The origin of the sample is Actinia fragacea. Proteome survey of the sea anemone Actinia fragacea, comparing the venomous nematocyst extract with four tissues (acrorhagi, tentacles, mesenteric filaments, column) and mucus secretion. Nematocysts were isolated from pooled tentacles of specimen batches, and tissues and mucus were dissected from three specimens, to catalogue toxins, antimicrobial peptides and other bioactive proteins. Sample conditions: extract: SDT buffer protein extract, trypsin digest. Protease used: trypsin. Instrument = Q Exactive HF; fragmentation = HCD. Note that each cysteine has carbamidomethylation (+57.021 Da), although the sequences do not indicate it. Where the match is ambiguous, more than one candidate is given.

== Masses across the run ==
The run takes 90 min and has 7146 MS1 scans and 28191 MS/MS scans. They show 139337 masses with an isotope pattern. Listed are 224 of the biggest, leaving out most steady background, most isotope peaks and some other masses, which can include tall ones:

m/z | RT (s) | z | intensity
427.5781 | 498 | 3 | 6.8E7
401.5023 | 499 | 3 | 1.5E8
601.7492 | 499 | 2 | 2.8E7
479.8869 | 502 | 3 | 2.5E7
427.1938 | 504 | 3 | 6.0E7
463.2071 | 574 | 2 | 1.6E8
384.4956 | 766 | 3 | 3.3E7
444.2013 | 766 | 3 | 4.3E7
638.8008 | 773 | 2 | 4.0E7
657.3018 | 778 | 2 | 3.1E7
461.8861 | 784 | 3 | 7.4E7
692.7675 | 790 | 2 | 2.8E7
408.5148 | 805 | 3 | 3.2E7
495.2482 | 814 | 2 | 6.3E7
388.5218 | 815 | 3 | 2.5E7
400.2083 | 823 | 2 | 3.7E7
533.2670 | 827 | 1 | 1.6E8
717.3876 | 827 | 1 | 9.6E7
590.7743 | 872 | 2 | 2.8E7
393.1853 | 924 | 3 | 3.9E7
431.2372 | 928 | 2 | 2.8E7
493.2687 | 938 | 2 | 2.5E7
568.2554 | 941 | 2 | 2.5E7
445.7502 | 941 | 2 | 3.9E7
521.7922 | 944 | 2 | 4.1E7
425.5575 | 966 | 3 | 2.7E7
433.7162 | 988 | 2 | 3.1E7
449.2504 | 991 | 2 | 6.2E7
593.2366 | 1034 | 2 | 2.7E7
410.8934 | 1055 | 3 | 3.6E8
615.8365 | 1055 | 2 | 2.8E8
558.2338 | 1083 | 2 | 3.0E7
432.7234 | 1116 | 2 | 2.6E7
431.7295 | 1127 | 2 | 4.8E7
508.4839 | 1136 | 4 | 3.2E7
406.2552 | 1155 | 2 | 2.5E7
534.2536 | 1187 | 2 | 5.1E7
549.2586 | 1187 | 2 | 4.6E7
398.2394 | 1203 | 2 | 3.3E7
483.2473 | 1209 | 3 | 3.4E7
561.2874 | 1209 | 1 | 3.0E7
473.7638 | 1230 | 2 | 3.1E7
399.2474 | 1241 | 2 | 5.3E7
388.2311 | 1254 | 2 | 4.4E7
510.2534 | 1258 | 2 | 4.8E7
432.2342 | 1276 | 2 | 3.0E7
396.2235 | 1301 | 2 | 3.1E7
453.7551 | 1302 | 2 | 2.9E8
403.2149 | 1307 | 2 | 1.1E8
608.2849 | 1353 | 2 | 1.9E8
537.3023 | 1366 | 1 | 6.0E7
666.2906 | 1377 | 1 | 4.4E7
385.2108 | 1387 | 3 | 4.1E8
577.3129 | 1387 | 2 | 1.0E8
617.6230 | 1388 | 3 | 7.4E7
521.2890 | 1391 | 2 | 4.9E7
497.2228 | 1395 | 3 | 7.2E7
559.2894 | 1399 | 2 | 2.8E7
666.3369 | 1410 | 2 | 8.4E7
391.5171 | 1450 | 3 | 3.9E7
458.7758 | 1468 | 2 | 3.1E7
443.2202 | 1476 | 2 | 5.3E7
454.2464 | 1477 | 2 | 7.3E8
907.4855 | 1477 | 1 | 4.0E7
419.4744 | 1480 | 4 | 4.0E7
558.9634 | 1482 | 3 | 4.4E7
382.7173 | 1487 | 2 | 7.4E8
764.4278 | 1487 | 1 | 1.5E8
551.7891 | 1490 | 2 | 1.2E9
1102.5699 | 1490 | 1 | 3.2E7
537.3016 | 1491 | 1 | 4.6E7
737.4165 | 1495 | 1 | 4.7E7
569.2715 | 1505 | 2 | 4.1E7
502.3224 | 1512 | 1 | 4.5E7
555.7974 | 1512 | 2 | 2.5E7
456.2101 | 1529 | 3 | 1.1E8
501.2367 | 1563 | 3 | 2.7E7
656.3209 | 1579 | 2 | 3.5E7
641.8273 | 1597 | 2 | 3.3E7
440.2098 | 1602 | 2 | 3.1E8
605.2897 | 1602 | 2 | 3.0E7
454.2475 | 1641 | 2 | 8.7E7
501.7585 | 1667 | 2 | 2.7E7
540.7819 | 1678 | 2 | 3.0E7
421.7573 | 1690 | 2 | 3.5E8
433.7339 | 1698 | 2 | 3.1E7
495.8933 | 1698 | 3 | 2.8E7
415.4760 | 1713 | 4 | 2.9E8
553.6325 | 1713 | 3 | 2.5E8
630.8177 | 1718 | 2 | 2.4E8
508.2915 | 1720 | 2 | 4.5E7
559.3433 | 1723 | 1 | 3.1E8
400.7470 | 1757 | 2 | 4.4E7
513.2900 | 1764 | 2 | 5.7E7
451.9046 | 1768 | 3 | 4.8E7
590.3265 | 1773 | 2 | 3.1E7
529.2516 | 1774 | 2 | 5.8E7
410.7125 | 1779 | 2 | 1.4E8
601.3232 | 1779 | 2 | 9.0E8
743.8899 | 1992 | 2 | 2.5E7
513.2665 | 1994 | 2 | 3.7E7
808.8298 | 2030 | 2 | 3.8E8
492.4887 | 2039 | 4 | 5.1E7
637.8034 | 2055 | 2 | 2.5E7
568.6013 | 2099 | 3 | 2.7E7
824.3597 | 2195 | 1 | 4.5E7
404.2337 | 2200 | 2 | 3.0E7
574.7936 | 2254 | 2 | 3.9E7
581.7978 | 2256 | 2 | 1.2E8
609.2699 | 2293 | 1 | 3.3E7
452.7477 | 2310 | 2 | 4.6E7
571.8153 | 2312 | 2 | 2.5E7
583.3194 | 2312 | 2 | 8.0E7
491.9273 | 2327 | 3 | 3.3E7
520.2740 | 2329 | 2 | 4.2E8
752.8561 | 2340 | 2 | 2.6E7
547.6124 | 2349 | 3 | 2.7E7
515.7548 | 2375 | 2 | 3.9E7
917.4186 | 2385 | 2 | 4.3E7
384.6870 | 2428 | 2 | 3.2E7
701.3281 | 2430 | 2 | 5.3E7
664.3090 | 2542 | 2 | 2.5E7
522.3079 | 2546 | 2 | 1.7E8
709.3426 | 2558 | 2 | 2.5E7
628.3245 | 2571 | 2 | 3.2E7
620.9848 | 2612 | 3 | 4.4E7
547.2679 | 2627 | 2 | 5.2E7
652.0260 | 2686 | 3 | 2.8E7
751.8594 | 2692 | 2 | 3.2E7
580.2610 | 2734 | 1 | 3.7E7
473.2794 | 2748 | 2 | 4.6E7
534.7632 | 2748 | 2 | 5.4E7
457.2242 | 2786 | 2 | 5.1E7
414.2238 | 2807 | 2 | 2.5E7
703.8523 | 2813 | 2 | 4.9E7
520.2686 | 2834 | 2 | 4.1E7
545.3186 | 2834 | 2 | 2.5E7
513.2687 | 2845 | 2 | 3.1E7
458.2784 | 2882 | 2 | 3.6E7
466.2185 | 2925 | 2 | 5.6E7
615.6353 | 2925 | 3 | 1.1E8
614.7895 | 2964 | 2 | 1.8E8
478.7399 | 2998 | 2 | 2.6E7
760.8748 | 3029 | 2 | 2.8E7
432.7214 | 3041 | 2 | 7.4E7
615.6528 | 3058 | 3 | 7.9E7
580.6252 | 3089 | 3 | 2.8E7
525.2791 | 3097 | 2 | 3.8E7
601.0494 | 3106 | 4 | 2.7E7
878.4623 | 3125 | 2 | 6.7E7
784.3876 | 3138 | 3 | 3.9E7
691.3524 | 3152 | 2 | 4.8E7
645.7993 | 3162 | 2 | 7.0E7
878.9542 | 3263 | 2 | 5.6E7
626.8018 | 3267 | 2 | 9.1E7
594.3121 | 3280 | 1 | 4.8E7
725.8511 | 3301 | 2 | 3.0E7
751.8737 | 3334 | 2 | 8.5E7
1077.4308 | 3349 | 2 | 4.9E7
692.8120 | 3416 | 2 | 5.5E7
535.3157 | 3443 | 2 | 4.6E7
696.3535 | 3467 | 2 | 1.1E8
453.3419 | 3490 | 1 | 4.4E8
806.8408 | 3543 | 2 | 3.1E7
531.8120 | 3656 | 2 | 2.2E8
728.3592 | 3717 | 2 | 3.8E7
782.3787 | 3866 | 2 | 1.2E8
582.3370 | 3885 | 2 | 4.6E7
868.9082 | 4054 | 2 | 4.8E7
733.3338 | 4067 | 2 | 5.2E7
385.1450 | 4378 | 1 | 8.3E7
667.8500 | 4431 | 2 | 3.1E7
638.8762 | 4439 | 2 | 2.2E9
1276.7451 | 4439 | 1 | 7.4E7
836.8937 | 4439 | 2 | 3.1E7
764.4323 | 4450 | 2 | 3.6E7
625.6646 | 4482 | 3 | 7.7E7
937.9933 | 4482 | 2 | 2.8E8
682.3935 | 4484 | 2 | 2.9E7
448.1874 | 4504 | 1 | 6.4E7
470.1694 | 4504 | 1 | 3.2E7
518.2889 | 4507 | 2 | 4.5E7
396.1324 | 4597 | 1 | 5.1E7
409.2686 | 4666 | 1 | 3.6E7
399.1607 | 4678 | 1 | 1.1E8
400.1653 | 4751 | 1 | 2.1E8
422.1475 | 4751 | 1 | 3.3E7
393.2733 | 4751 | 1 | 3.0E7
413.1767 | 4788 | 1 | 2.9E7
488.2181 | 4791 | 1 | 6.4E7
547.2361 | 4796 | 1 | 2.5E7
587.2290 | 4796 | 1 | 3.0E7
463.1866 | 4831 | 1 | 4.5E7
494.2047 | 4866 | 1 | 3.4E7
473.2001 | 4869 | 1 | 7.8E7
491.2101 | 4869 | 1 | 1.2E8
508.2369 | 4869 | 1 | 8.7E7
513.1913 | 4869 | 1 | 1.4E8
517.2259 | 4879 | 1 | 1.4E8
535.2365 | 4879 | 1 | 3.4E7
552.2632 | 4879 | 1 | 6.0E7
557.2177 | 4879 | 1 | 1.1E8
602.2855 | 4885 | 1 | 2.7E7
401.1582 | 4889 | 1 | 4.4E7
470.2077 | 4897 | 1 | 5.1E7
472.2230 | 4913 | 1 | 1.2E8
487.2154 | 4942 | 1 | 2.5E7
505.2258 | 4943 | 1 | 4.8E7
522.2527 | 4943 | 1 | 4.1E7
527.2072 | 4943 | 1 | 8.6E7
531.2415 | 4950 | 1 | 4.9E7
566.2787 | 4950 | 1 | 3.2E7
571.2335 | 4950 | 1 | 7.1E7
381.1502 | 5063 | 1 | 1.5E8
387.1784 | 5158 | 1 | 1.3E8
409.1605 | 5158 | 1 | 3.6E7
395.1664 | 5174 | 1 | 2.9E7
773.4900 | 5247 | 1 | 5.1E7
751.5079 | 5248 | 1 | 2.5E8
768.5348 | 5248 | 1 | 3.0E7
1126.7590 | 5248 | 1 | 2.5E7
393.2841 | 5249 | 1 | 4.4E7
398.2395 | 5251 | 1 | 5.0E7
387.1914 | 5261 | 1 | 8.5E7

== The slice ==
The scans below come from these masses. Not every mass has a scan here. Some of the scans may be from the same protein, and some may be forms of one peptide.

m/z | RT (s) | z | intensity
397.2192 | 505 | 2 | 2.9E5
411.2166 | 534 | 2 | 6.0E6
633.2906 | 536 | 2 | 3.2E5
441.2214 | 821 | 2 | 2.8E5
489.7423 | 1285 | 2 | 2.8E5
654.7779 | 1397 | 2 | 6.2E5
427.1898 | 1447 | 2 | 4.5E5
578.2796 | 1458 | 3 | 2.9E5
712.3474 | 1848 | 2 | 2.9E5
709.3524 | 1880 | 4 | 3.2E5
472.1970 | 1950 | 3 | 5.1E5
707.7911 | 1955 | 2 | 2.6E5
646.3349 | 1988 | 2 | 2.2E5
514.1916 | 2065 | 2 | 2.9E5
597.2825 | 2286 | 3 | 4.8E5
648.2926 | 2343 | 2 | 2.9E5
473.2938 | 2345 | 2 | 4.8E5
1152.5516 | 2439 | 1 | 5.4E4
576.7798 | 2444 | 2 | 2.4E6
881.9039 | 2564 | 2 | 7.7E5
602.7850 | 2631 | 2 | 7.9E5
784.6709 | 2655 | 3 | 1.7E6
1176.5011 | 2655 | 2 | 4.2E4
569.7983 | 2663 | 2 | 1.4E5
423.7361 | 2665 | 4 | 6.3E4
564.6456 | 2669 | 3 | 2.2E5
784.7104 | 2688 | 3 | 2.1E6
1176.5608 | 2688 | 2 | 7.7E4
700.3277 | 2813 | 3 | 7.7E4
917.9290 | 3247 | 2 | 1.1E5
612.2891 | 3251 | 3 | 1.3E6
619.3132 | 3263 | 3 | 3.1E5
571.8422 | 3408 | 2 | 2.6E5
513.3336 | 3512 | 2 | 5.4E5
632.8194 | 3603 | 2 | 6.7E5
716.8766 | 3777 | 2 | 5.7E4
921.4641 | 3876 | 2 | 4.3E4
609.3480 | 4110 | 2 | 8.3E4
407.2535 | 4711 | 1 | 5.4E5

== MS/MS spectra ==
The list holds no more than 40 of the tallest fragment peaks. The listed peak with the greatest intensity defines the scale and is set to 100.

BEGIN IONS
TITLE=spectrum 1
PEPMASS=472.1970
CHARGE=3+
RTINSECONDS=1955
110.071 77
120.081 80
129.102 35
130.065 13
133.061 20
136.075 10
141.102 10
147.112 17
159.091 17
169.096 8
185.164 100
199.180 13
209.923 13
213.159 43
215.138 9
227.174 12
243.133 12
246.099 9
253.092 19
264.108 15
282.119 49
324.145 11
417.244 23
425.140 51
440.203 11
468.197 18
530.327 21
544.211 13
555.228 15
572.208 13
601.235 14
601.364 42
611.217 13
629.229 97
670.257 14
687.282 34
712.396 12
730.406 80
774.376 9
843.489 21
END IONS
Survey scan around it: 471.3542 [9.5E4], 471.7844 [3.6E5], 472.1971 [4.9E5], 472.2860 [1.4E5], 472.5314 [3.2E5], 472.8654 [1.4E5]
Marked peaks: 133.061 is y1 +N, 687.282 is y6, 253.092 is b2 +HD, 425.140 is b4 +DG, 572.208 is b5 +F, 629.229 is b6 +G, 670.257 is y6-17, 611.217 is b6-18, 544.211 is a5, 601.235 is a6, 264.108 is int. GSH-18, 282.119 is int. GSH, 468.197 is int. GSHW, 110.071 is immonium H, 120.081 is immonium F, 159.091 is immonium W
Top hit: HDDGFGVGSHWSN [very high]
Source protein: Uncharacterized protein LOC116289070 (LOC116289070, A0A6P8H8J2, Actinia tenebrosa)

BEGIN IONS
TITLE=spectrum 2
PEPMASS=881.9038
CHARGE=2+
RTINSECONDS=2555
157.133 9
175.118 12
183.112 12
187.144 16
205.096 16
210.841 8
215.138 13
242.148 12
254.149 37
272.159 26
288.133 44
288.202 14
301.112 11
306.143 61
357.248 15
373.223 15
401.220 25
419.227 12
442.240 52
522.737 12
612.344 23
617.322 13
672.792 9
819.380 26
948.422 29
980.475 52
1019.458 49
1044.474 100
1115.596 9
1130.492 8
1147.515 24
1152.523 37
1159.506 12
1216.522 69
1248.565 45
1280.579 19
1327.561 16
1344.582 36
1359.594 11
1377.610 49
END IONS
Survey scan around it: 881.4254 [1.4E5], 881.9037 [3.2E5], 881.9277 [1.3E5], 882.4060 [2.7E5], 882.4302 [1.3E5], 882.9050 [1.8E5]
Marked peaks: 175.118 is y1 +R, 442.240 is y4 +P[Oxidation]GP, 612.344 is y6 +GL, 1044.474 is y10, 522.737 is y10^2+, 1159.506 is y11 +D, 1216.522 is y12 +G, 1344.582 is y13 +Q, 672.792 is y13^2+, 205.096 is b2 +GF, 306.143 is b3 +T, 419.227 is b4 +I, 980.475 is y10-64, 1152.523 is y12-64, 1280.579 is y13-64, 1327.561 is y13-17, 288.133 is b3-18, 401.220 is b4-18, 187.144 is int. TI-28, 215.138 is int. TI, 242.148 is int. IQ, 301.112 is int. QGD
Top hit: GFTIQGDP[Oxidation]GM[Oxidation]DGLP[Oxidation]GPR [moderate]
Source protein: Collagen alpha-2(IV) chain-like (LOC116303472, A0A6P8IPT2, Actinia tenebrosa), if the peptide is right

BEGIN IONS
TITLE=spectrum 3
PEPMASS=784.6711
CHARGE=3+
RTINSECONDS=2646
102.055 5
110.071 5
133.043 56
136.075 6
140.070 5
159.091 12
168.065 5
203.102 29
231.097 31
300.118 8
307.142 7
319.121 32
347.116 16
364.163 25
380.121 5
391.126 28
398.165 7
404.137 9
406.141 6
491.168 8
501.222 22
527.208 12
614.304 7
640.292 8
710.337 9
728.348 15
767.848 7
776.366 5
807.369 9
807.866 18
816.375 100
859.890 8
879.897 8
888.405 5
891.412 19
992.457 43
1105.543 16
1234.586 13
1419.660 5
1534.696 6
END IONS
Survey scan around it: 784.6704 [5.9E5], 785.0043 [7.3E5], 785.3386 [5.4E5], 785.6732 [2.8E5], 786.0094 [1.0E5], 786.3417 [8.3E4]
Marked peaks: 307.142 is y2 +CK, 364.163 is y3 +G, 501.222 is y4 +H, 614.304 is y5 +L, 728.348 is y6 +N, 891.412 is y7 +Y, 992.457 is y8 +T, 1105.543 is y9 +I, 1234.586 is y10 +E, 1419.660 is y12 +GQ, 710.337 is y12^2+, 1534.696 is y13 +N[Deamidated], 767.848 is y13^2+, 816.375 is y14^2+ +P, 859.890 is y15^2+ +S, 888.405 is y16^2+ +G, 231.097 is b2 +TE, 391.126 is b3 +C, 807.369 is y14-18^2+, 807.866 is y14-17^2+, 203.102 is a2, 300.118 is int. SPN[Deamidated], 319.121 is int. CW-28, 347.116 is int. CW, 398.165 is int. PN[Deamidated]GQ, 404.137 is int. CWG, 491.168 is int. CWGS, 527.208 is int. PN[Deamidated]GQE, 640.292 is int. PN[Deamidated]GQEI, 102.055 is immonium E, 110.071 is immonium H, 133.043 is immonium C(cam), 136.075 is immonium Y, 159.091 is immonium W
Top hit: TECWGSPN[Deamidated]GQEITYNLHGCK [very high]
Source protein: a variant or close relative of Uncharacterized protein LOC116289070 (LOC116289070, A0A6P8H8J2, Actinia tenebrosa)

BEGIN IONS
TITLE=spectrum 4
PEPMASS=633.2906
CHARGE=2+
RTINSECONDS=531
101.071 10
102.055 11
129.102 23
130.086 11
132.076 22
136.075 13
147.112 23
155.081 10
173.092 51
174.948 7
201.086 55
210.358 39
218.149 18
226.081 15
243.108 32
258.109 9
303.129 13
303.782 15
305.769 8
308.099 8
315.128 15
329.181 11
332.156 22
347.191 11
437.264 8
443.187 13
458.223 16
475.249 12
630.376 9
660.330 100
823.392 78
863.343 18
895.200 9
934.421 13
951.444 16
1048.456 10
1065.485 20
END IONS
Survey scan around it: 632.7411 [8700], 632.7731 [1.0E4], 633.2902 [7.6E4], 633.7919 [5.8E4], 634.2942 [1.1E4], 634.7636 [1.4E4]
Marked peaks: 147.112 is y1 +K, 218.149 is y2 +A, 347.191 is y3 +E, 475.249 is y4 +Q, 660.330 is y6 +GQ, 823.392 is y7 +Y, 951.444 is y8 +Q, 1065.485 is y9 +N, 201.086 is b2 +AE, 315.128 is b3 +N, 443.187 is b4 +Q, 129.102 is y1-18, 130.086 is y1-17, 329.181 is y3-18, 458.223 is y4-17, 934.421 is y8-17, 1048.456 is y9-17, 173.092 is a2, 243.108 is int. NQ, 258.109 is int. QE, 101.071 is immonium Q, 102.055 is immonium E, 136.075 is immonium Y
Top hit: AENQYGQQEAK [very high]
Source protein: Hemicentin-1-like (LOC116308725, A0A6P8J4T8, Actinia tenebrosa)

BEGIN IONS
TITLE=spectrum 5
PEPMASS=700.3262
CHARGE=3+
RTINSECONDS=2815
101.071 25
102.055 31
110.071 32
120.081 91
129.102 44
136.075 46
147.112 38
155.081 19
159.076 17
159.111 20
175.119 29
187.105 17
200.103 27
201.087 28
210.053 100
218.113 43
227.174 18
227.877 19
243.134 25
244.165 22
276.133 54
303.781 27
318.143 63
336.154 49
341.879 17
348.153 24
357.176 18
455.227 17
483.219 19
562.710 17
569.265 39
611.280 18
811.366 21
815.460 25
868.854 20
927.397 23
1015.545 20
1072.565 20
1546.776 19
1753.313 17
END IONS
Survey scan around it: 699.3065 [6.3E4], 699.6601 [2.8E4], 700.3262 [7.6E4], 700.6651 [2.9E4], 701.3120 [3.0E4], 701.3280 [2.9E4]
Marked peaks: no assignments
Top hit: no peptide assigned

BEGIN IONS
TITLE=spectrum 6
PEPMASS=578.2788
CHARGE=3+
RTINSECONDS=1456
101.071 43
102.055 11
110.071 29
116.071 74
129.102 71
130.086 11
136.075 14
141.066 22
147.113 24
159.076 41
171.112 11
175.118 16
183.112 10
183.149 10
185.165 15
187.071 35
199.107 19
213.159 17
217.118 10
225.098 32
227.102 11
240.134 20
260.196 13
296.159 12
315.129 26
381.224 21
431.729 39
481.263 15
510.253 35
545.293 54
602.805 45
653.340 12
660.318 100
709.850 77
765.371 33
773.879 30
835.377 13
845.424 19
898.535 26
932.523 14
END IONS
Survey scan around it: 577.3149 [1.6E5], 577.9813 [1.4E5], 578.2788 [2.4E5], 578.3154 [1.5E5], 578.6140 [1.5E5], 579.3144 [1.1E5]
Marked peaks: 175.118 is y1 +R, 431.729 is y7^2+, 481.263 is y8^2+ +V, 545.293 is y9^2+ +Q, 602.805 is y10^2+ +D, 660.318 is y11^2+ +D, 709.850 is y12^2+ +V, 773.879 is y13^2+ +Q, 187.071 is b2 +GE, 315.129 is b3 +Q, 845.424 is y7-17, 765.371 is y13-17^2+, 159.076 is a2, 101.071 is immonium Q, 102.055 is immonium E, 136.075 is immonium Y
Top hit: GEQVDDQVPYRPSSR [very high]
Source protein: dihydropyrimidinase (LOC116307765, A0A6P8JAU8, Actinia tenebrosa)

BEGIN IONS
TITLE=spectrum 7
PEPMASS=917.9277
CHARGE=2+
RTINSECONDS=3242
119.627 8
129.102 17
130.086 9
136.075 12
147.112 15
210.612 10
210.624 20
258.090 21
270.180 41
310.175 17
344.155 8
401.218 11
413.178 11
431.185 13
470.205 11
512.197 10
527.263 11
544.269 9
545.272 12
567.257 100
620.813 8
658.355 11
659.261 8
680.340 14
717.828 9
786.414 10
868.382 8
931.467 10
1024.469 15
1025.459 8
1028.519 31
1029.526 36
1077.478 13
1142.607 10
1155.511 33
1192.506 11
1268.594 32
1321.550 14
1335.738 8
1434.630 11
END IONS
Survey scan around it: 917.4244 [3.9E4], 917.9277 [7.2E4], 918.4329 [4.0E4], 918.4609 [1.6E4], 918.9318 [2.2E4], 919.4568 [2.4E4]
Marked peaks: 147.112 is y1 +K, 310.175 is y2 +Y, 470.205 is y3 +C, 567.257 is y4 +P, 680.340 is y5 +I, 1077.478 is y8 +HEM, 1192.506 is y9 +D, 1321.550 is y10 +E, 1434.630 is y11 +L, 270.180 is b3 +GVL, 401.218 is b4 +M, 1024.469 is b9, 1155.511 is b10 +M, 1268.594 is b11 +I, 130.086 is y1-17, 129.102 is a2, 258.090 is int. PC, 136.075 is immonium Y
Top hit: GVLMLEDHEMIPCYK [very high]
Source protein: dihydropyrimidinase (LOC116307765, A0A6P8JAU8, Actinia tenebrosa)

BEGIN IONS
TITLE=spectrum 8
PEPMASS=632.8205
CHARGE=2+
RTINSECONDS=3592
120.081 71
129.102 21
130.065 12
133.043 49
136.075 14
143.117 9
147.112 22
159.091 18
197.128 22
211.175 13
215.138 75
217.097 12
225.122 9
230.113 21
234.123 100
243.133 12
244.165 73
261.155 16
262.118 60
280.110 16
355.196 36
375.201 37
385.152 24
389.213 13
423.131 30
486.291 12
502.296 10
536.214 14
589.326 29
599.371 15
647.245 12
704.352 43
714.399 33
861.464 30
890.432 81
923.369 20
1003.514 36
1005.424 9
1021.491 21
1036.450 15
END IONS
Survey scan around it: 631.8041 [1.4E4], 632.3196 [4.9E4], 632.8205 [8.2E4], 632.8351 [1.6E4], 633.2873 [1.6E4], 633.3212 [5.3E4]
Marked peaks: 147.112 is y1 +K, 244.165 is y2 +P, 486.291 is y4 +IE, 599.371 is y5 +L, 714.399 is y6 +D, 861.464 is y7 +F, 1021.491 is y8 +C, 243.133 is b2 +EI, 129.102 is y1-18, 355.196 is y3-18, 225.122 is b2-18, 385.152 is b3-18, 647.245 is b5-18, 215.138 is a2, 423.131 is int. CFD, 536.214 is int. ICFD, 120.081 is immonium F, 133.043 is immonium C(cam)
Top hit: EICFDLIEPK picked at isotope +1 [very high]
Source protein: Uncharacterized protein LOC116308747 (LOC116308747, A0A6P8J5U4, Actinia tenebrosa)

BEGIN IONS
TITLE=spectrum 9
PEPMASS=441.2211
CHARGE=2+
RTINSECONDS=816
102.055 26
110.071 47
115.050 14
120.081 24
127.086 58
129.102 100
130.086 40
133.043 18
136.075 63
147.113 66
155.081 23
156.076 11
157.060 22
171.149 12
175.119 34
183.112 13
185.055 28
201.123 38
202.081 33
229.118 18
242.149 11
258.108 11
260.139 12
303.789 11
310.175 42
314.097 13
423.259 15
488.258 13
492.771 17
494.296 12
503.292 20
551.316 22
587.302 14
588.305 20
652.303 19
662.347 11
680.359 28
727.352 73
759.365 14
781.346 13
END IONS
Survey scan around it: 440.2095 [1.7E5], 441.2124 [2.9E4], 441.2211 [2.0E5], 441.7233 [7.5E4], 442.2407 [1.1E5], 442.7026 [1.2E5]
Marked peaks: 147.113 is y1 +K, 310.175 is y2 +Y, 423.259 is y3 +L, 494.296 is y4 +A, 551.316 is y5 +G, 680.359 is y6 +E, 202.081 is b2 +SN, 129.102 is y1-18, 130.086 is y1-17, 662.347 is y6-18, 185.055 is b2-17, 314.097 is b3-17, 242.149 is int. GAL, 258.108 is int. EGA, 102.055 is immonium E, 136.075 is immonium Y
Top hit: SNEGALYK [very high]
Source protein: Hephaestin-like protein isoform X1 (LOC116308768, A0A6P8J5W3, Actinia tenebrosa)

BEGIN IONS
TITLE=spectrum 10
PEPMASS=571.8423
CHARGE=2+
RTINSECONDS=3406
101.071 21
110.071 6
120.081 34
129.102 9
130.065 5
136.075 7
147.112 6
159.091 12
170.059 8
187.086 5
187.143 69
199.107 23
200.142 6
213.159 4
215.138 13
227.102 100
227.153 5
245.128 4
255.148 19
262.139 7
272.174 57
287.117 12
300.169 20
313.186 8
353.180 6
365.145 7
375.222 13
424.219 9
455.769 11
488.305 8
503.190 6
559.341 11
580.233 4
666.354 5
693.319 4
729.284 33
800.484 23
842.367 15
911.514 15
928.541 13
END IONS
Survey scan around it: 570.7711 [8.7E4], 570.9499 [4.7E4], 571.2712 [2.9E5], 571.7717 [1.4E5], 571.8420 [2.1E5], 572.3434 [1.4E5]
Marked peaks: 147.112 is y1 +K, 262.139 is y2 +D, 375.222 is y3 +L, 488.305 is y4 +I, 559.341 is y5 +A, 800.484 is y8 +GAL, 928.541 is y9 +Q, 215.138 is b2 +TL, 129.102 is y1-18, 911.514 is y9-17, 455.769 is y9-18^2+, 187.143 is a2, 313.186 is int. GALA, 101.071 is immonium Q
Top hit: TLQGALAILDK [very high]
Source protein: Xanthine dehydrogenase/oxidase-like (LOC116298401, A0A6P8ICI0, Actinia tenebrosa)

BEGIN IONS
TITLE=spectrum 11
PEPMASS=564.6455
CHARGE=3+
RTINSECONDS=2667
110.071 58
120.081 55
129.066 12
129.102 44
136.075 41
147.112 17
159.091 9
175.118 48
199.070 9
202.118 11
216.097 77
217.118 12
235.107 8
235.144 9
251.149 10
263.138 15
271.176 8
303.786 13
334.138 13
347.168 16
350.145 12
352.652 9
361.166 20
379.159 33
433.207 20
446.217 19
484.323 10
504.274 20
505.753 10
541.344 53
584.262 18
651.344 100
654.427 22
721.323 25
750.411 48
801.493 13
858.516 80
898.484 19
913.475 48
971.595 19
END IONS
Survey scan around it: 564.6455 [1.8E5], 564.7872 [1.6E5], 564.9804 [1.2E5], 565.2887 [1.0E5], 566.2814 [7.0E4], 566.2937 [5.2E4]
Marked peaks: 175.118 is y1 +R, 484.323 is y4 +PVI, 541.344 is y5 +G, 271.176 is y5^2+, 654.427 is y6 +L, 801.493 is y7 +F, 858.516 is y8 +G, 971.595 is y9 +L, 584.262 is b5, 721.323 is b6 +H, 361.166 is b6^2+, 446.217 is b8^2+ +LG, 352.652 is b6-17^2+, 251.149 is int. HL, 350.145 is int. PDH, 110.071 is immonium H, 120.081 is immonium F
Top hit: KDQPDHLGFLGPVIR [very high]
Source protein: Hephaestin-like protein isoform X1 (LOC116308768, A0A6P8J5W3, Actinia tenebrosa)
Apparently also in the isolation window: TNYVFTIDR (2+), giving 216.097 is b2, 379.159 is b3, 504.274 is y4, 651.344 is y5, 750.411 is y6, 913.475 is y7

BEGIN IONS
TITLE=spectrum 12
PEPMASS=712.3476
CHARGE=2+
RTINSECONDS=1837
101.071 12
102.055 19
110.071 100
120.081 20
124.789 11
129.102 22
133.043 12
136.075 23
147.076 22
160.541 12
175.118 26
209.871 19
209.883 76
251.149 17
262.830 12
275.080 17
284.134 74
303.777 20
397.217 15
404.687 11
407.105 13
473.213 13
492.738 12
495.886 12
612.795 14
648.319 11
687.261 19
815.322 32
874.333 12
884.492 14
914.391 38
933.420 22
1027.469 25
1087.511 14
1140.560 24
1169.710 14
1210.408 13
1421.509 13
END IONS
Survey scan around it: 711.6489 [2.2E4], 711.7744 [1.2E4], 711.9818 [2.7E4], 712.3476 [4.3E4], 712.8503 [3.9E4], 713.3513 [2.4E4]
Marked peaks: no assignments
Top hit: not identified

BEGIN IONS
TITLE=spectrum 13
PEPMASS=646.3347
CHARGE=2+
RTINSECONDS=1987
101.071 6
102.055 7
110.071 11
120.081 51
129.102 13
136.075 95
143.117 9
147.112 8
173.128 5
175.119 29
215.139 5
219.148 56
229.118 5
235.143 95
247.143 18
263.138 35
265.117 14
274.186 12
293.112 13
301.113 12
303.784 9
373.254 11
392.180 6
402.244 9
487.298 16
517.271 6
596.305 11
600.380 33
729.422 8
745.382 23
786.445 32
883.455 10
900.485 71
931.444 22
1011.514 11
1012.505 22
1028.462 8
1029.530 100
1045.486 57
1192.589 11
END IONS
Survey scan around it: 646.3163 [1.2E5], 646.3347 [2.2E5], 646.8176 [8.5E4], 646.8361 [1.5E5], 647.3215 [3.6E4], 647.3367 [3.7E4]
Marked peaks: 175.119 is y1 +R, 274.186 is y2 +V, 373.254 is y3 +V, 487.298 is y4 +N, 600.380 is y5 +L, 729.422 is y6 +E, 786.445 is y7 +G, 900.485 is y8 +N, 1029.530 is y9 +E, 1192.589 is y10 +Y, 263.138 is b2 +VY, 392.180 is b3 +E, 883.455 is y8-17, 1011.514 is y9-18, 1012.505 is y9-17, 235.143 is a2, 265.117 is int. YE-28, 293.112 is int. YE, 301.113 is int. ENG, 102.055 is immonium E, 136.075 is immonium Y
Top hit: VYENGELNVVR [very high]
Source protein: dihydropyrimidinase (LOC116307765, A0A6P8JAU8, Actinia tenebrosa)

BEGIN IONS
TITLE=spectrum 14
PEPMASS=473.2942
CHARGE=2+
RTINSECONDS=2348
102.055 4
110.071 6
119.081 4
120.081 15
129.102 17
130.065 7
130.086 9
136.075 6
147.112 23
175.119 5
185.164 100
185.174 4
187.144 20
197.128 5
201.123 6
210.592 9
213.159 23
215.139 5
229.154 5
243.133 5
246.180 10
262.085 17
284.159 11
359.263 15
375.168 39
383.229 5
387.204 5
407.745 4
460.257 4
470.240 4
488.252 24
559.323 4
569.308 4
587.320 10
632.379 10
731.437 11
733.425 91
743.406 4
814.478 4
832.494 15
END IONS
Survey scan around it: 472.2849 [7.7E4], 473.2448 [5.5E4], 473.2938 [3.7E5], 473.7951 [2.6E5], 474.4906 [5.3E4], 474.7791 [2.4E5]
Marked peaks: 147.112 is y1 +K, 246.180 is y2 +V, 359.263 is y3 +L, 632.379 is y5 +CI, 733.425 is y6 +T, 832.494 is y7 +V, 213.159 is b2 +LV, 587.320 is b5 +TCI, 129.102 is y1-18, 130.086 is y1-17, 229.154 is y2-17, 814.478 is y7-18, 407.745 is y7-18^2+, 569.308 is b5-18, 185.164 is a2, 559.323 is a5, 201.123 is int. VT, 262.085 is int. TC, 375.168 is int. TCI, 387.204 is int. CIL, 488.252 is int. TCIL
Top hit: LVTCILVK [high]
Source protein: Hemicentin-1-like (LOC116308725, A0A6P8J4T8, Actinia tenebrosa)

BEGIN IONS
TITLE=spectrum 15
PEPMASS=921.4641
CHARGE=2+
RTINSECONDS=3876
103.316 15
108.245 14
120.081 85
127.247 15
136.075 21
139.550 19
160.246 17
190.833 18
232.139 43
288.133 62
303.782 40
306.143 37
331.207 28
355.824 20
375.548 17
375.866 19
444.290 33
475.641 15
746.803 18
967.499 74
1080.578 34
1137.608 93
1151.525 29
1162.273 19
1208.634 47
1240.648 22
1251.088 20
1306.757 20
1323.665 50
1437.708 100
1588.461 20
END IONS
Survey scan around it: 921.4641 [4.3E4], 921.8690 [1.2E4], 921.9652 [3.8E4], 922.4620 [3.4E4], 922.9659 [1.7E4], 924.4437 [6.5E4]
Marked peaks: 232.139 is y2 +GR, 331.207 is y3 +V, 444.290 is y4 +I, 967.499 is y8, 1080.578 is y9 +L, 1137.608 is y10 +G, 1208.634 is y11 +A, 1323.665 is y12 +D, 1437.708 is y13 +N, 306.143 is b3 +ASF, 288.133 is b3-18, 120.081 is immonium F, 136.075 is immonium Y
Top hit: ASFVNDAGLTCYVIVGR [very high]
Source protein: Secreted protein PRY1-like (LOC116302439, A0A6P8IMI0, Actinia tenebrosa)

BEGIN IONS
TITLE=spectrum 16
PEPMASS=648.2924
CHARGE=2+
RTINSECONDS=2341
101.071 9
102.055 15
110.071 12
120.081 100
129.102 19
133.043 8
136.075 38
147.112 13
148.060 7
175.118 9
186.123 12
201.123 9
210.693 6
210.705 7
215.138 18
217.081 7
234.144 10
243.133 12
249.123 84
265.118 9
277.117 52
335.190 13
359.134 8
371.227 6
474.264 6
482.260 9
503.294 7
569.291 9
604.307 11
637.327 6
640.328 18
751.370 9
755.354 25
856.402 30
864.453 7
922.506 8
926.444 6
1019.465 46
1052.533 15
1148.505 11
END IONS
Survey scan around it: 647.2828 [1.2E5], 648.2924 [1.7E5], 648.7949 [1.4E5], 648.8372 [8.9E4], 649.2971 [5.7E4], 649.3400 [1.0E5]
Marked peaks: 147.112 is y1 +K, 234.144 is y2 +S, 335.190 is y3 +T, 482.260 is y4 +F, 569.291 is y5 +S, 640.328 is y6 +A, 755.354 is y7 +D, 856.402 is y8 +T, 1019.465 is y9 +Y, 1148.505 is y10 +E, 277.117 is b2 +FE, 129.102 is y1-18, 249.123 is a2, 217.081 is int. TD, 265.118 is int. YT, 102.055 is immonium E, 120.081 is immonium F, 136.075 is immonium Y
Top hit: FEYTDASFTSK [very high]
Source protein: Hephaestin-like protein isoform X1 (LOC116308768, A0A6P8J5W3, Actinia tenebrosa)

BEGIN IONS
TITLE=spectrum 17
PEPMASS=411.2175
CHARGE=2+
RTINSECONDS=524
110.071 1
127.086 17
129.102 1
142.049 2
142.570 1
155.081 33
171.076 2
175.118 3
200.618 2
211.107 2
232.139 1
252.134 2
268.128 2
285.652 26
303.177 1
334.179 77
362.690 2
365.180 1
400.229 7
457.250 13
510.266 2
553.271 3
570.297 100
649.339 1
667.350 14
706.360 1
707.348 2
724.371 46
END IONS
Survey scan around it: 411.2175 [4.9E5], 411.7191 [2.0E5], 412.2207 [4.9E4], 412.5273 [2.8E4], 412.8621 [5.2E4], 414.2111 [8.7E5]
Marked peaks: 175.118 is y1 +R, 232.139 is y2 +G, 570.297 is y6, 285.652 is y6^2+, 667.350 is y7 +P, 334.179 is y7^2+, 724.371 is y8 +G, 362.690 is y8^2+, 155.081 is b2 +PG, 252.134 is b3 +P, 553.271 is y6-17, 649.339 is y7-18, 706.360 is y8-18, 707.348 is y8-17, 127.086 is a2
Top hit: PGPPGPSGR [moderate]

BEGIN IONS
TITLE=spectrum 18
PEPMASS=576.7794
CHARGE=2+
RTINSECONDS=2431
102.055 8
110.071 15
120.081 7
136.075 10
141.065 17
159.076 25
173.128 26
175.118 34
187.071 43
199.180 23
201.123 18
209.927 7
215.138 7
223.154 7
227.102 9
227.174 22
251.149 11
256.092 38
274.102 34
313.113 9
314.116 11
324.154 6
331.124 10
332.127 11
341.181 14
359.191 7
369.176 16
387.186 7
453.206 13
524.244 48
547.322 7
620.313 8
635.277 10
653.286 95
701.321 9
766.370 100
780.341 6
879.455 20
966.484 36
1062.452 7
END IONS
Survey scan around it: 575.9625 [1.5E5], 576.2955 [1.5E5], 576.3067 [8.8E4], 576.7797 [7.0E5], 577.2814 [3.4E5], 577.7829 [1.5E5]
Marked peaks: 175.118 is y1 +R, 453.206 is y3 +YD, 524.244 is y4 +A, 653.286 is y5 +E, 766.370 is y6 +L, 879.455 is y7 +L, 966.484 is y8 +S, 187.071 is b2 +GE, 274.102 is b3 +S, 387.186 is b4 +L, 635.277 is y5-18, 256.092 is b3-18, 369.176 is b4-18, 159.076 is a2, 359.191 is a4, 173.128 is int. SL-28, 199.180 is int. LL-28, 201.123 is int. SL, 227.174 is int. LL, 102.055 is immonium E, 136.075 is immonium Y
Top hit: GESLLEAYDR [very high]
Source protein: dihydropyrimidinase (LOC116307765, A0A6P8JAU8, Actinia tenebrosa)

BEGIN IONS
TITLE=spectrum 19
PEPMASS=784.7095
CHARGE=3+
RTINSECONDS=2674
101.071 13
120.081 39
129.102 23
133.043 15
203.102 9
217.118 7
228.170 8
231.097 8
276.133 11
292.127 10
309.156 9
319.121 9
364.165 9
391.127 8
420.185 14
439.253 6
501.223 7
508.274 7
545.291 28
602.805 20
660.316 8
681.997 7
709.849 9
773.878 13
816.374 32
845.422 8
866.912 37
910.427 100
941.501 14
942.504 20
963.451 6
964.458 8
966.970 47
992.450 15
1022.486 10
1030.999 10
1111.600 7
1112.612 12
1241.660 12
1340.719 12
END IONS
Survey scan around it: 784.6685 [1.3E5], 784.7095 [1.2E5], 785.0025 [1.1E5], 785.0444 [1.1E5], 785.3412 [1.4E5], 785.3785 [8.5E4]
Against scan 6, this peptide measures about 619.29 Da heavier. Recurring here: that scan's y9^2+, y10^2+, y11^2+, y12^2+ and y13^2+.
Marked peaks: 545.291 is y9^2+, 602.805 is y10^2+ +D, 660.316 is y11^2+ +D, 709.849 is y12^2+ +V, 773.878 is y13^2+ +Q, 866.912 is y15^2+ +GE, 910.427 is y16^2+ +S, 966.970 is y17^2+ +L, 1030.999 is y18^2+ +Q, 292.127 is b3 +SGF, 420.185 is b4 +Q, 845.422 is y7-17, 1022.486 is y18-17^2+, 276.133 is int. FQ, 101.071 is immonium Q, 120.081 is immonium F
Top hit: SGFQLSGEQVDDQVPYRPSSR [high]
Source protein: dihydropyrimidinase (LOC116307765, A0A6P8JAU8, Actinia tenebrosa)

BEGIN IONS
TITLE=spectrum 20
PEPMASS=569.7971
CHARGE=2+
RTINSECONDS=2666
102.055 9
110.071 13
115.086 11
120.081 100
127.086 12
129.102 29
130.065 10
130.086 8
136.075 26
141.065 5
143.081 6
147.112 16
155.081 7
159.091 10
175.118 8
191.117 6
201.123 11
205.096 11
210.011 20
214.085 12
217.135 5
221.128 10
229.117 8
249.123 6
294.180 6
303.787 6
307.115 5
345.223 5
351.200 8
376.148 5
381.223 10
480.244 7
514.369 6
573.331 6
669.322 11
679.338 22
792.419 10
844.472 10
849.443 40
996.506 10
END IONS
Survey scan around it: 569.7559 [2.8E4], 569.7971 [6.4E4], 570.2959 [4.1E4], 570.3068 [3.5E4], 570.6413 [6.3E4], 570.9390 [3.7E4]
Marked peaks: 147.112 is y1 +K, 294.180 is y2 +F, 351.200 is y3 +G, 480.244 is y4 +E, 679.338 is y6 +AQ, 792.419 is y7 +L, 849.443 is y8 +G, 996.506 is y9 +F, 143.081 is b2 +AA, 129.102 is y1-18, 130.086 is y1-17, 115.086 is a2, 205.096 is int. FG, 102.055 is immonium E, 120.081 is immonium F
Top hit: AAFGLAQEGFK [very high]
Source protein: Succinate dehydrogenase [ubiquinone] flavoprotein subunit, mitochondrial (LOC116293155, A0A6P8HUS3, Actinia tenebrosa)

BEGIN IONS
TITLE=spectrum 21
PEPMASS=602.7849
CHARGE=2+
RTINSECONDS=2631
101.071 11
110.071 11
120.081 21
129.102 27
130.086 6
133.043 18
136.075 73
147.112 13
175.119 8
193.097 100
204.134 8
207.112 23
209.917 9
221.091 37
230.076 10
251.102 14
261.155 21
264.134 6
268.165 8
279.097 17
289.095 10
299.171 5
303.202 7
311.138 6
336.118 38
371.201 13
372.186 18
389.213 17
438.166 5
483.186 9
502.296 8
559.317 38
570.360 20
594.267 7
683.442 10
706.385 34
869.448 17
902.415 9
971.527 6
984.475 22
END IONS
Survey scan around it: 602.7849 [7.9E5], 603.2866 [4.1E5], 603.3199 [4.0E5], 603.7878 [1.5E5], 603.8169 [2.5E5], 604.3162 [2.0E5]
Marked peaks: 147.112 is y1 +K, 261.155 is y2 +N, 389.213 is y3 +Q, 502.296 is y4 +I, 559.317 is y5 +G, 706.385 is y6 +F, 869.448 is y7 +Y, 984.475 is y8 +D, 221.091 is b2 +GY, 336.118 is b3 +D, 129.102 is y1-18, 130.086 is y1-17, 371.201 is y3-18, 372.186 is y3-17, 193.097 is a2, 594.267 is p-17^2+, 251.102 is int. YD-28, 279.097 is int. YD, 299.171 is int. GIQ, 311.138 is int. YF, 483.186 is int. DYFG, 101.071 is immonium Q, 120.081 is immonium F, 136.075 is immonium Y
Top hit: GYDYFGIQNK [very high]
Source protein: Hornerin-like (LOC116306447, A0A6P8J2T0, Actinia tenebrosa)

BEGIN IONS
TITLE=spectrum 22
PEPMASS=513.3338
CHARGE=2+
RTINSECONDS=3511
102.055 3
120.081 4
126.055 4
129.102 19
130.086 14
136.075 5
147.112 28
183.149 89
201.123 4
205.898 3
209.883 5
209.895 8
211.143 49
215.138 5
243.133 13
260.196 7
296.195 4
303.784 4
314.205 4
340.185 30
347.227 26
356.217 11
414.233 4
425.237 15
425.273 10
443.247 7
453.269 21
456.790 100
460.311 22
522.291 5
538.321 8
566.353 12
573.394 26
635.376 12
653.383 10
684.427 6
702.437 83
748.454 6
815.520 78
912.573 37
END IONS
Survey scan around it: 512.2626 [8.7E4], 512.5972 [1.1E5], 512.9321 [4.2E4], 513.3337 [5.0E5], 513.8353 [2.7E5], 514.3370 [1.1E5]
Marked peaks: no assignments
Top hit: unidentified

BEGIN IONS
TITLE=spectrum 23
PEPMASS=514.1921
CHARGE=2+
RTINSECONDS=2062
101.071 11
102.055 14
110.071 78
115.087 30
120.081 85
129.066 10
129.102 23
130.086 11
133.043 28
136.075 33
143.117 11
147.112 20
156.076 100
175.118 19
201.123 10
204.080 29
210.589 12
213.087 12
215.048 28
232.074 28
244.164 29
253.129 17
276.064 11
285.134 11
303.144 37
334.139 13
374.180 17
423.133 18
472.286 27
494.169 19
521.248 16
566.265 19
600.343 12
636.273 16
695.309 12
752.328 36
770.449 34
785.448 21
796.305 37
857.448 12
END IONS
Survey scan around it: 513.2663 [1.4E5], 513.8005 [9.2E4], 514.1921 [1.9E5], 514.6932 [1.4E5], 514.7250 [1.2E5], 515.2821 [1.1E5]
Marked peaks: 156.076 is y1 +H, 303.144 is y2 +F, 374.180 is y3 +A, 521.248 is y4 +F, 636.273 is y5 +D, 796.305 is y6 +C, 232.074 is b2 +AC, 285.134 is y2-18, 204.080 is a2, 276.064 is int. CD, 334.139 is int. DFA, 423.133 is int. CDF, 494.169 is int. CDFA, 110.071 is immonium H, 120.081 is immonium F, 133.043 is immonium C(cam)
Top hit: ACCDFAFH [very high]
Source protein: dihydropyrimidinase (LOC116307765, A0A6P8JAU8, Actinia tenebrosa)

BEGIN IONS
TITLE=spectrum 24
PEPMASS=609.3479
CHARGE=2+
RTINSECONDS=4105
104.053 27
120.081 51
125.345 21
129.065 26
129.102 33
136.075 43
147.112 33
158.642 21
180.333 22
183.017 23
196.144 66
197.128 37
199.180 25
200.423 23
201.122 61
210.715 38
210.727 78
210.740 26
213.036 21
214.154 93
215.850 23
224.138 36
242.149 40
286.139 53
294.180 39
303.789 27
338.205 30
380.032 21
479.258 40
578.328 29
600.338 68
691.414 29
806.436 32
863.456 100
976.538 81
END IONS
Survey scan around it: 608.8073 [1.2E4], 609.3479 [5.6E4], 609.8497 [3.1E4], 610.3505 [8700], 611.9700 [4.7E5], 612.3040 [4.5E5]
Marked peaks: 147.112 is y1 +K, 294.180 is y2 +F, 479.258 is y4 +NA, 578.328 is y5 +V, 691.414 is y6 +I, 806.436 is y7 +D, 863.456 is y8 +G, 976.538 is y9 +L, 242.149 is b2 +QI, 129.102 is y1-18, 224.138 is b2-18, 338.205 is b3-17, 214.154 is a2, 600.338 is p-18^2+, 286.139 is int. LGD, 120.081 is immonium F
Top hit: QILGDIVNAFK [very high]
Source protein: Myb-like protein X (LOC116293919, A0A6P8HNM3, Actinia tenebrosa)

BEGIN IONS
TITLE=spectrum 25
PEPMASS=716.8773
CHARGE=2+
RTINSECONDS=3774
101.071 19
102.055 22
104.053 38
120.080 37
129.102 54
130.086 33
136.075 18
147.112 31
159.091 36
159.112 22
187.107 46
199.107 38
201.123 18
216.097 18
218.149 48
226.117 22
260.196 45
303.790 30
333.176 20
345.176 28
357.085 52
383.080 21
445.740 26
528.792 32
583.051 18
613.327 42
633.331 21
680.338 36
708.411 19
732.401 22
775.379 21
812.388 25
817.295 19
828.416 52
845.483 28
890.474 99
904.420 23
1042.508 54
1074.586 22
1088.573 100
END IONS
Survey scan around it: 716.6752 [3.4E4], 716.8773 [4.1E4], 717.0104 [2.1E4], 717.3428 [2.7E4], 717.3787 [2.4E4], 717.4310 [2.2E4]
Marked peaks: no assignments
Top hit: not identified

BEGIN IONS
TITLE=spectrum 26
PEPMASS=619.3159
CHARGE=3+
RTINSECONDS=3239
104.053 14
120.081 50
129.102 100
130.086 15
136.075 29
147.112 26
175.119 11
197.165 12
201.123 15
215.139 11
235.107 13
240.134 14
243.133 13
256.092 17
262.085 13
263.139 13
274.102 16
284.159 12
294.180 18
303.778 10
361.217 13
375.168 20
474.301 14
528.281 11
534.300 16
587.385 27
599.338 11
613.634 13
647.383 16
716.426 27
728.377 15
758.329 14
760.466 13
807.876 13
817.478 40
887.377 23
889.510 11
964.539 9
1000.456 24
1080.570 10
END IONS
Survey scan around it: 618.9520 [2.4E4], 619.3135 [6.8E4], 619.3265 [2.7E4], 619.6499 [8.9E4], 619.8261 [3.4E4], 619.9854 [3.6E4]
Marked peaks: no assignments
Top hit: no confident match

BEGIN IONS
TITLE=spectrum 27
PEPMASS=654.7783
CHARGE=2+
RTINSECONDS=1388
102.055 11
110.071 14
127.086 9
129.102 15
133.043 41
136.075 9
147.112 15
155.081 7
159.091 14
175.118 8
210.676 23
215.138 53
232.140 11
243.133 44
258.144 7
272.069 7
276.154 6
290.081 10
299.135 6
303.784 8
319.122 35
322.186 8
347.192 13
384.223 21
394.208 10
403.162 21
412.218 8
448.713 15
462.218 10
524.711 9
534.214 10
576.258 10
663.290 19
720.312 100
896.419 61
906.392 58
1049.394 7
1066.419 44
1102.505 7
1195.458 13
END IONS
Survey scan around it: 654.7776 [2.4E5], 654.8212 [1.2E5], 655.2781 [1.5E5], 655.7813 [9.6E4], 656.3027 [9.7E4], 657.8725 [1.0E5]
Marked peaks: 147.112 is y1 +K, 276.154 is y2 +E, 347.192 is y3 +A, 462.218 is y4 +D, 576.258 is y5 +N, 663.290 is y6 +S, 720.312 is y7 +G, 906.392 is y8 +W, 1066.419 is y9 +C, 1195.458 is y10 +E, 243.133 is b2 +IE, 403.162 is b3 +C, 129.102 is y1-18, 258.144 is y2-18, 1049.394 is y9-17, 524.711 is y9-18^2+, 215.138 is a2, 272.069 is int. EC-18, 290.081 is int. EC, 102.055 is immonium E, 133.043 is immonium C(cam), 159.091 is immonium W
Top hit: IECWGSNDAEK [very high]
Source protein: Hornerin-like (LOC116306447, A0A6P8J2T0, Actinia tenebrosa)

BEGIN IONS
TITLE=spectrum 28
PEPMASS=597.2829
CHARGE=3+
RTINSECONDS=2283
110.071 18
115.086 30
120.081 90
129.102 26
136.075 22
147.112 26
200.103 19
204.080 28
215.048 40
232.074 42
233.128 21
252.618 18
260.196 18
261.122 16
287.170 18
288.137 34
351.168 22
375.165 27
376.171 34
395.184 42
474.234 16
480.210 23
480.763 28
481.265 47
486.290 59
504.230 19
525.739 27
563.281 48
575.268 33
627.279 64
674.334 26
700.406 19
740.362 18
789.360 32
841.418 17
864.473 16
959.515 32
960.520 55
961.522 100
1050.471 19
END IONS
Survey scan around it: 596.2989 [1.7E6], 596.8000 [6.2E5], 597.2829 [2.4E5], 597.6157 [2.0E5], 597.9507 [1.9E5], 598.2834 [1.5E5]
Marked peaks: 147.112 is y1 +K, 351.168 is y3 +GM[Oxidation], 480.210 is y4 +E, 627.279 is y5 +F, 740.362 is y6 +I, 376.171 is b3 +THH, 504.230 is b4 +Q, 252.618 is b4^2+, 575.268 is b5 +A, 288.137 is b5^2+, 674.334 is b6 +V, 789.360 is b7 +D, 395.184 is b7^2+, 1050.471 is b9 +FN, 525.739 is b9^2+, 129.102 is y1-18, 287.170 is y3-64, 563.281 is y5-64, 200.103 is int. QA, 110.071 is immonium H, 120.081 is immonium F
Top hit: THHQAVDFNIFEGM[Oxidation]K [very high]
Source protein: dihydropyrimidinase (LOC116307765, A0A6P8JAU8, Actinia tenebrosa)

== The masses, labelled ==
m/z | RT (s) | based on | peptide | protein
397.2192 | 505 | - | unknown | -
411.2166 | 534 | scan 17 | PGPPGPSGR (uncertain) | -
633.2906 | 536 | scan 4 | AENQYGQQEAK | Hemicentin-1-like (A0A6P8J4T8)
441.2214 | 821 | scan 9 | SNEGALYK | Hephaestin-like protein isoform X1 (A0A6P8J5W3)
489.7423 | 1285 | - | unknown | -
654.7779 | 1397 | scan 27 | IECWGSNDAEK | Hornerin-like (A0A6P8J2T0)
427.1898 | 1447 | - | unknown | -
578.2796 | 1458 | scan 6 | GEQVDDQVPYRPSSR | dihydropyrimidinase (A0A6P8JAU8)
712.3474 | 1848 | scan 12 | unknown | -
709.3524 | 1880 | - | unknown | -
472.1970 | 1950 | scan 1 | HDDGFGVGSHWSN | Uncharacterized protein LOC116289070 (A0A6P8H8J2)
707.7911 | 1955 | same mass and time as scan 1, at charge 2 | HDDGFGVGSHWSN | Uncharacterized protein LOC116289070 (A0A6P8H8J2)
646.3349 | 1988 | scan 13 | VYENGELNVVR | dihydropyrimidinase (A0A6P8JAU8)
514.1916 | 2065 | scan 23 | ACCDFAFH | dihydropyrimidinase (A0A6P8JAU8)
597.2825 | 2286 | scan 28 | THHQAVDFNIFEGM[Oxidation]K | dihydropyrimidinase (A0A6P8JAU8)
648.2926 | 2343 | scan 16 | FEYTDASFTSK | Hephaestin-like protein isoform X1 (A0A6P8J5W3)
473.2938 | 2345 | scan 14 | LVTCILVK | Hemicentin-1-like (A0A6P8J4T8)
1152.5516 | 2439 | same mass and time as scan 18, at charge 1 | GESLLEAYDR | dihydropyrimidinase (A0A6P8JAU8)
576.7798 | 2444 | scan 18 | GESLLEAYDR | dihydropyrimidinase (A0A6P8JAU8)
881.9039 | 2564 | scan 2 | GFTIQGDP[Oxidation]GM[Oxidation]DGLP[Oxidation]GPR (uncertain) | Collagen alpha-2(IV) chain-like (A0A6P8IPT2), if the peptide is right
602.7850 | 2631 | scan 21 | GYDYFGIQNK | Hornerin-like (A0A6P8J2T0)
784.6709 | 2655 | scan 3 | TECWGSPN[Deamidated]GQEITYNLHGCK | a variant or close relative of Uncharacterized protein LOC116289070 (A0A6P8H8J2)
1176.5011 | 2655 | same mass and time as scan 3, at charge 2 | TECWGSPN[Deamidated]GQEITYNLHGCK | a variant or close relative of Uncharacterized protein LOC116289070 (A0A6P8H8J2)
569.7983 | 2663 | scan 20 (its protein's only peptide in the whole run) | AAFGLAQEGFK | Succinate dehydrogenase [ubiquinone] flavoprotein subunit, mitochondrial (A0A6P8HUS3) (rests on one peptide)
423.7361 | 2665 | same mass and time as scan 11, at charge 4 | KDQPDHLGFLGPVIR | Hephaestin-like protein isoform X1 (A0A6P8J5W3)
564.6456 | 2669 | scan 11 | KDQPDHLGFLGPVIR | Hephaestin-like protein isoform X1 (A0A6P8J5W3)
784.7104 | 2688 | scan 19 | SGFQLSGEQVDDQVPYRPSSR | dihydropyrimidinase (A0A6P8JAU8)
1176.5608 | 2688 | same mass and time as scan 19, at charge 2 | SGFQLSGEQVDDQVPYRPSSR | dihydropyrimidinase (A0A6P8JAU8)
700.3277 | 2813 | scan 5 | unknown | -
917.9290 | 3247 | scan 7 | GVLMLEDHEMIPCYK | dihydropyrimidinase (A0A6P8JAU8)
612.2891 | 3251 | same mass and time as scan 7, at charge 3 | GVLMLEDHEMIPCYK | dihydropyrimidinase (A0A6P8JAU8)
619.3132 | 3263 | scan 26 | unknown | -
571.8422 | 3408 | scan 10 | TLQGALAILDK | Xanthine dehydrogenase/oxidase-like (A0A6P8ICI0)
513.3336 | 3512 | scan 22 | unknown | -
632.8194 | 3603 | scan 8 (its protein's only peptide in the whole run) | EICFDLIEPK picked at isotope +1 | Uncharacterized protein LOC116308747 (A0A6P8J5U4) (rests on one peptide)
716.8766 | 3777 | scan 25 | unknown | -
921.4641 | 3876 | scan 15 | ASFVNDAGLTCYVIVGR | Secreted protein PRY1-like (A0A6P8IMI0)
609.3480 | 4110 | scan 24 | QILGDIVNAFK | Myb-like protein X (A0A6P8HNM3)
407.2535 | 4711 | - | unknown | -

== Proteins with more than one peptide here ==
- Scans 1 and 3: 2 peptides of Uncharacterized protein LOC116289070 (LOC116289070, A0A6P8H8J2, Actinia tenebrosa) or of its close relatives.
- Scans 4 and 14: 2 peptides of Hemicentin-1-like (LOC116308725, A0A6P8J4T8, Actinia tenebrosa). These scans cover residues 490-500 and 1452-1459 of its 1601 residues.
- Scans 6, 7, 13, 18, 19, 23 and 28: 7 peptides of dihydropyrimidinase (LOC116307765, A0A6P8JAU8, Actinia tenebrosa). These scans cover residues 107-116, 125-132, 166-180, 418-432, 447-457 and 534-554 of its 568 residues.
- Scans 9, 11 and 16: 3 peptides of Hephaestin-like protein isoform X1 (LOC116308768, A0A6P8J5W3, Actinia tenebrosa). These scans cover residues 444-469 and 500-507 of its 1123 residues.
- Scans 21 and 27: 2 peptides of Hornerin-like (LOC116306447, A0A6P8J2T0, Actinia tenebrosa). These scans cover residues 87-107 of its 464 residues.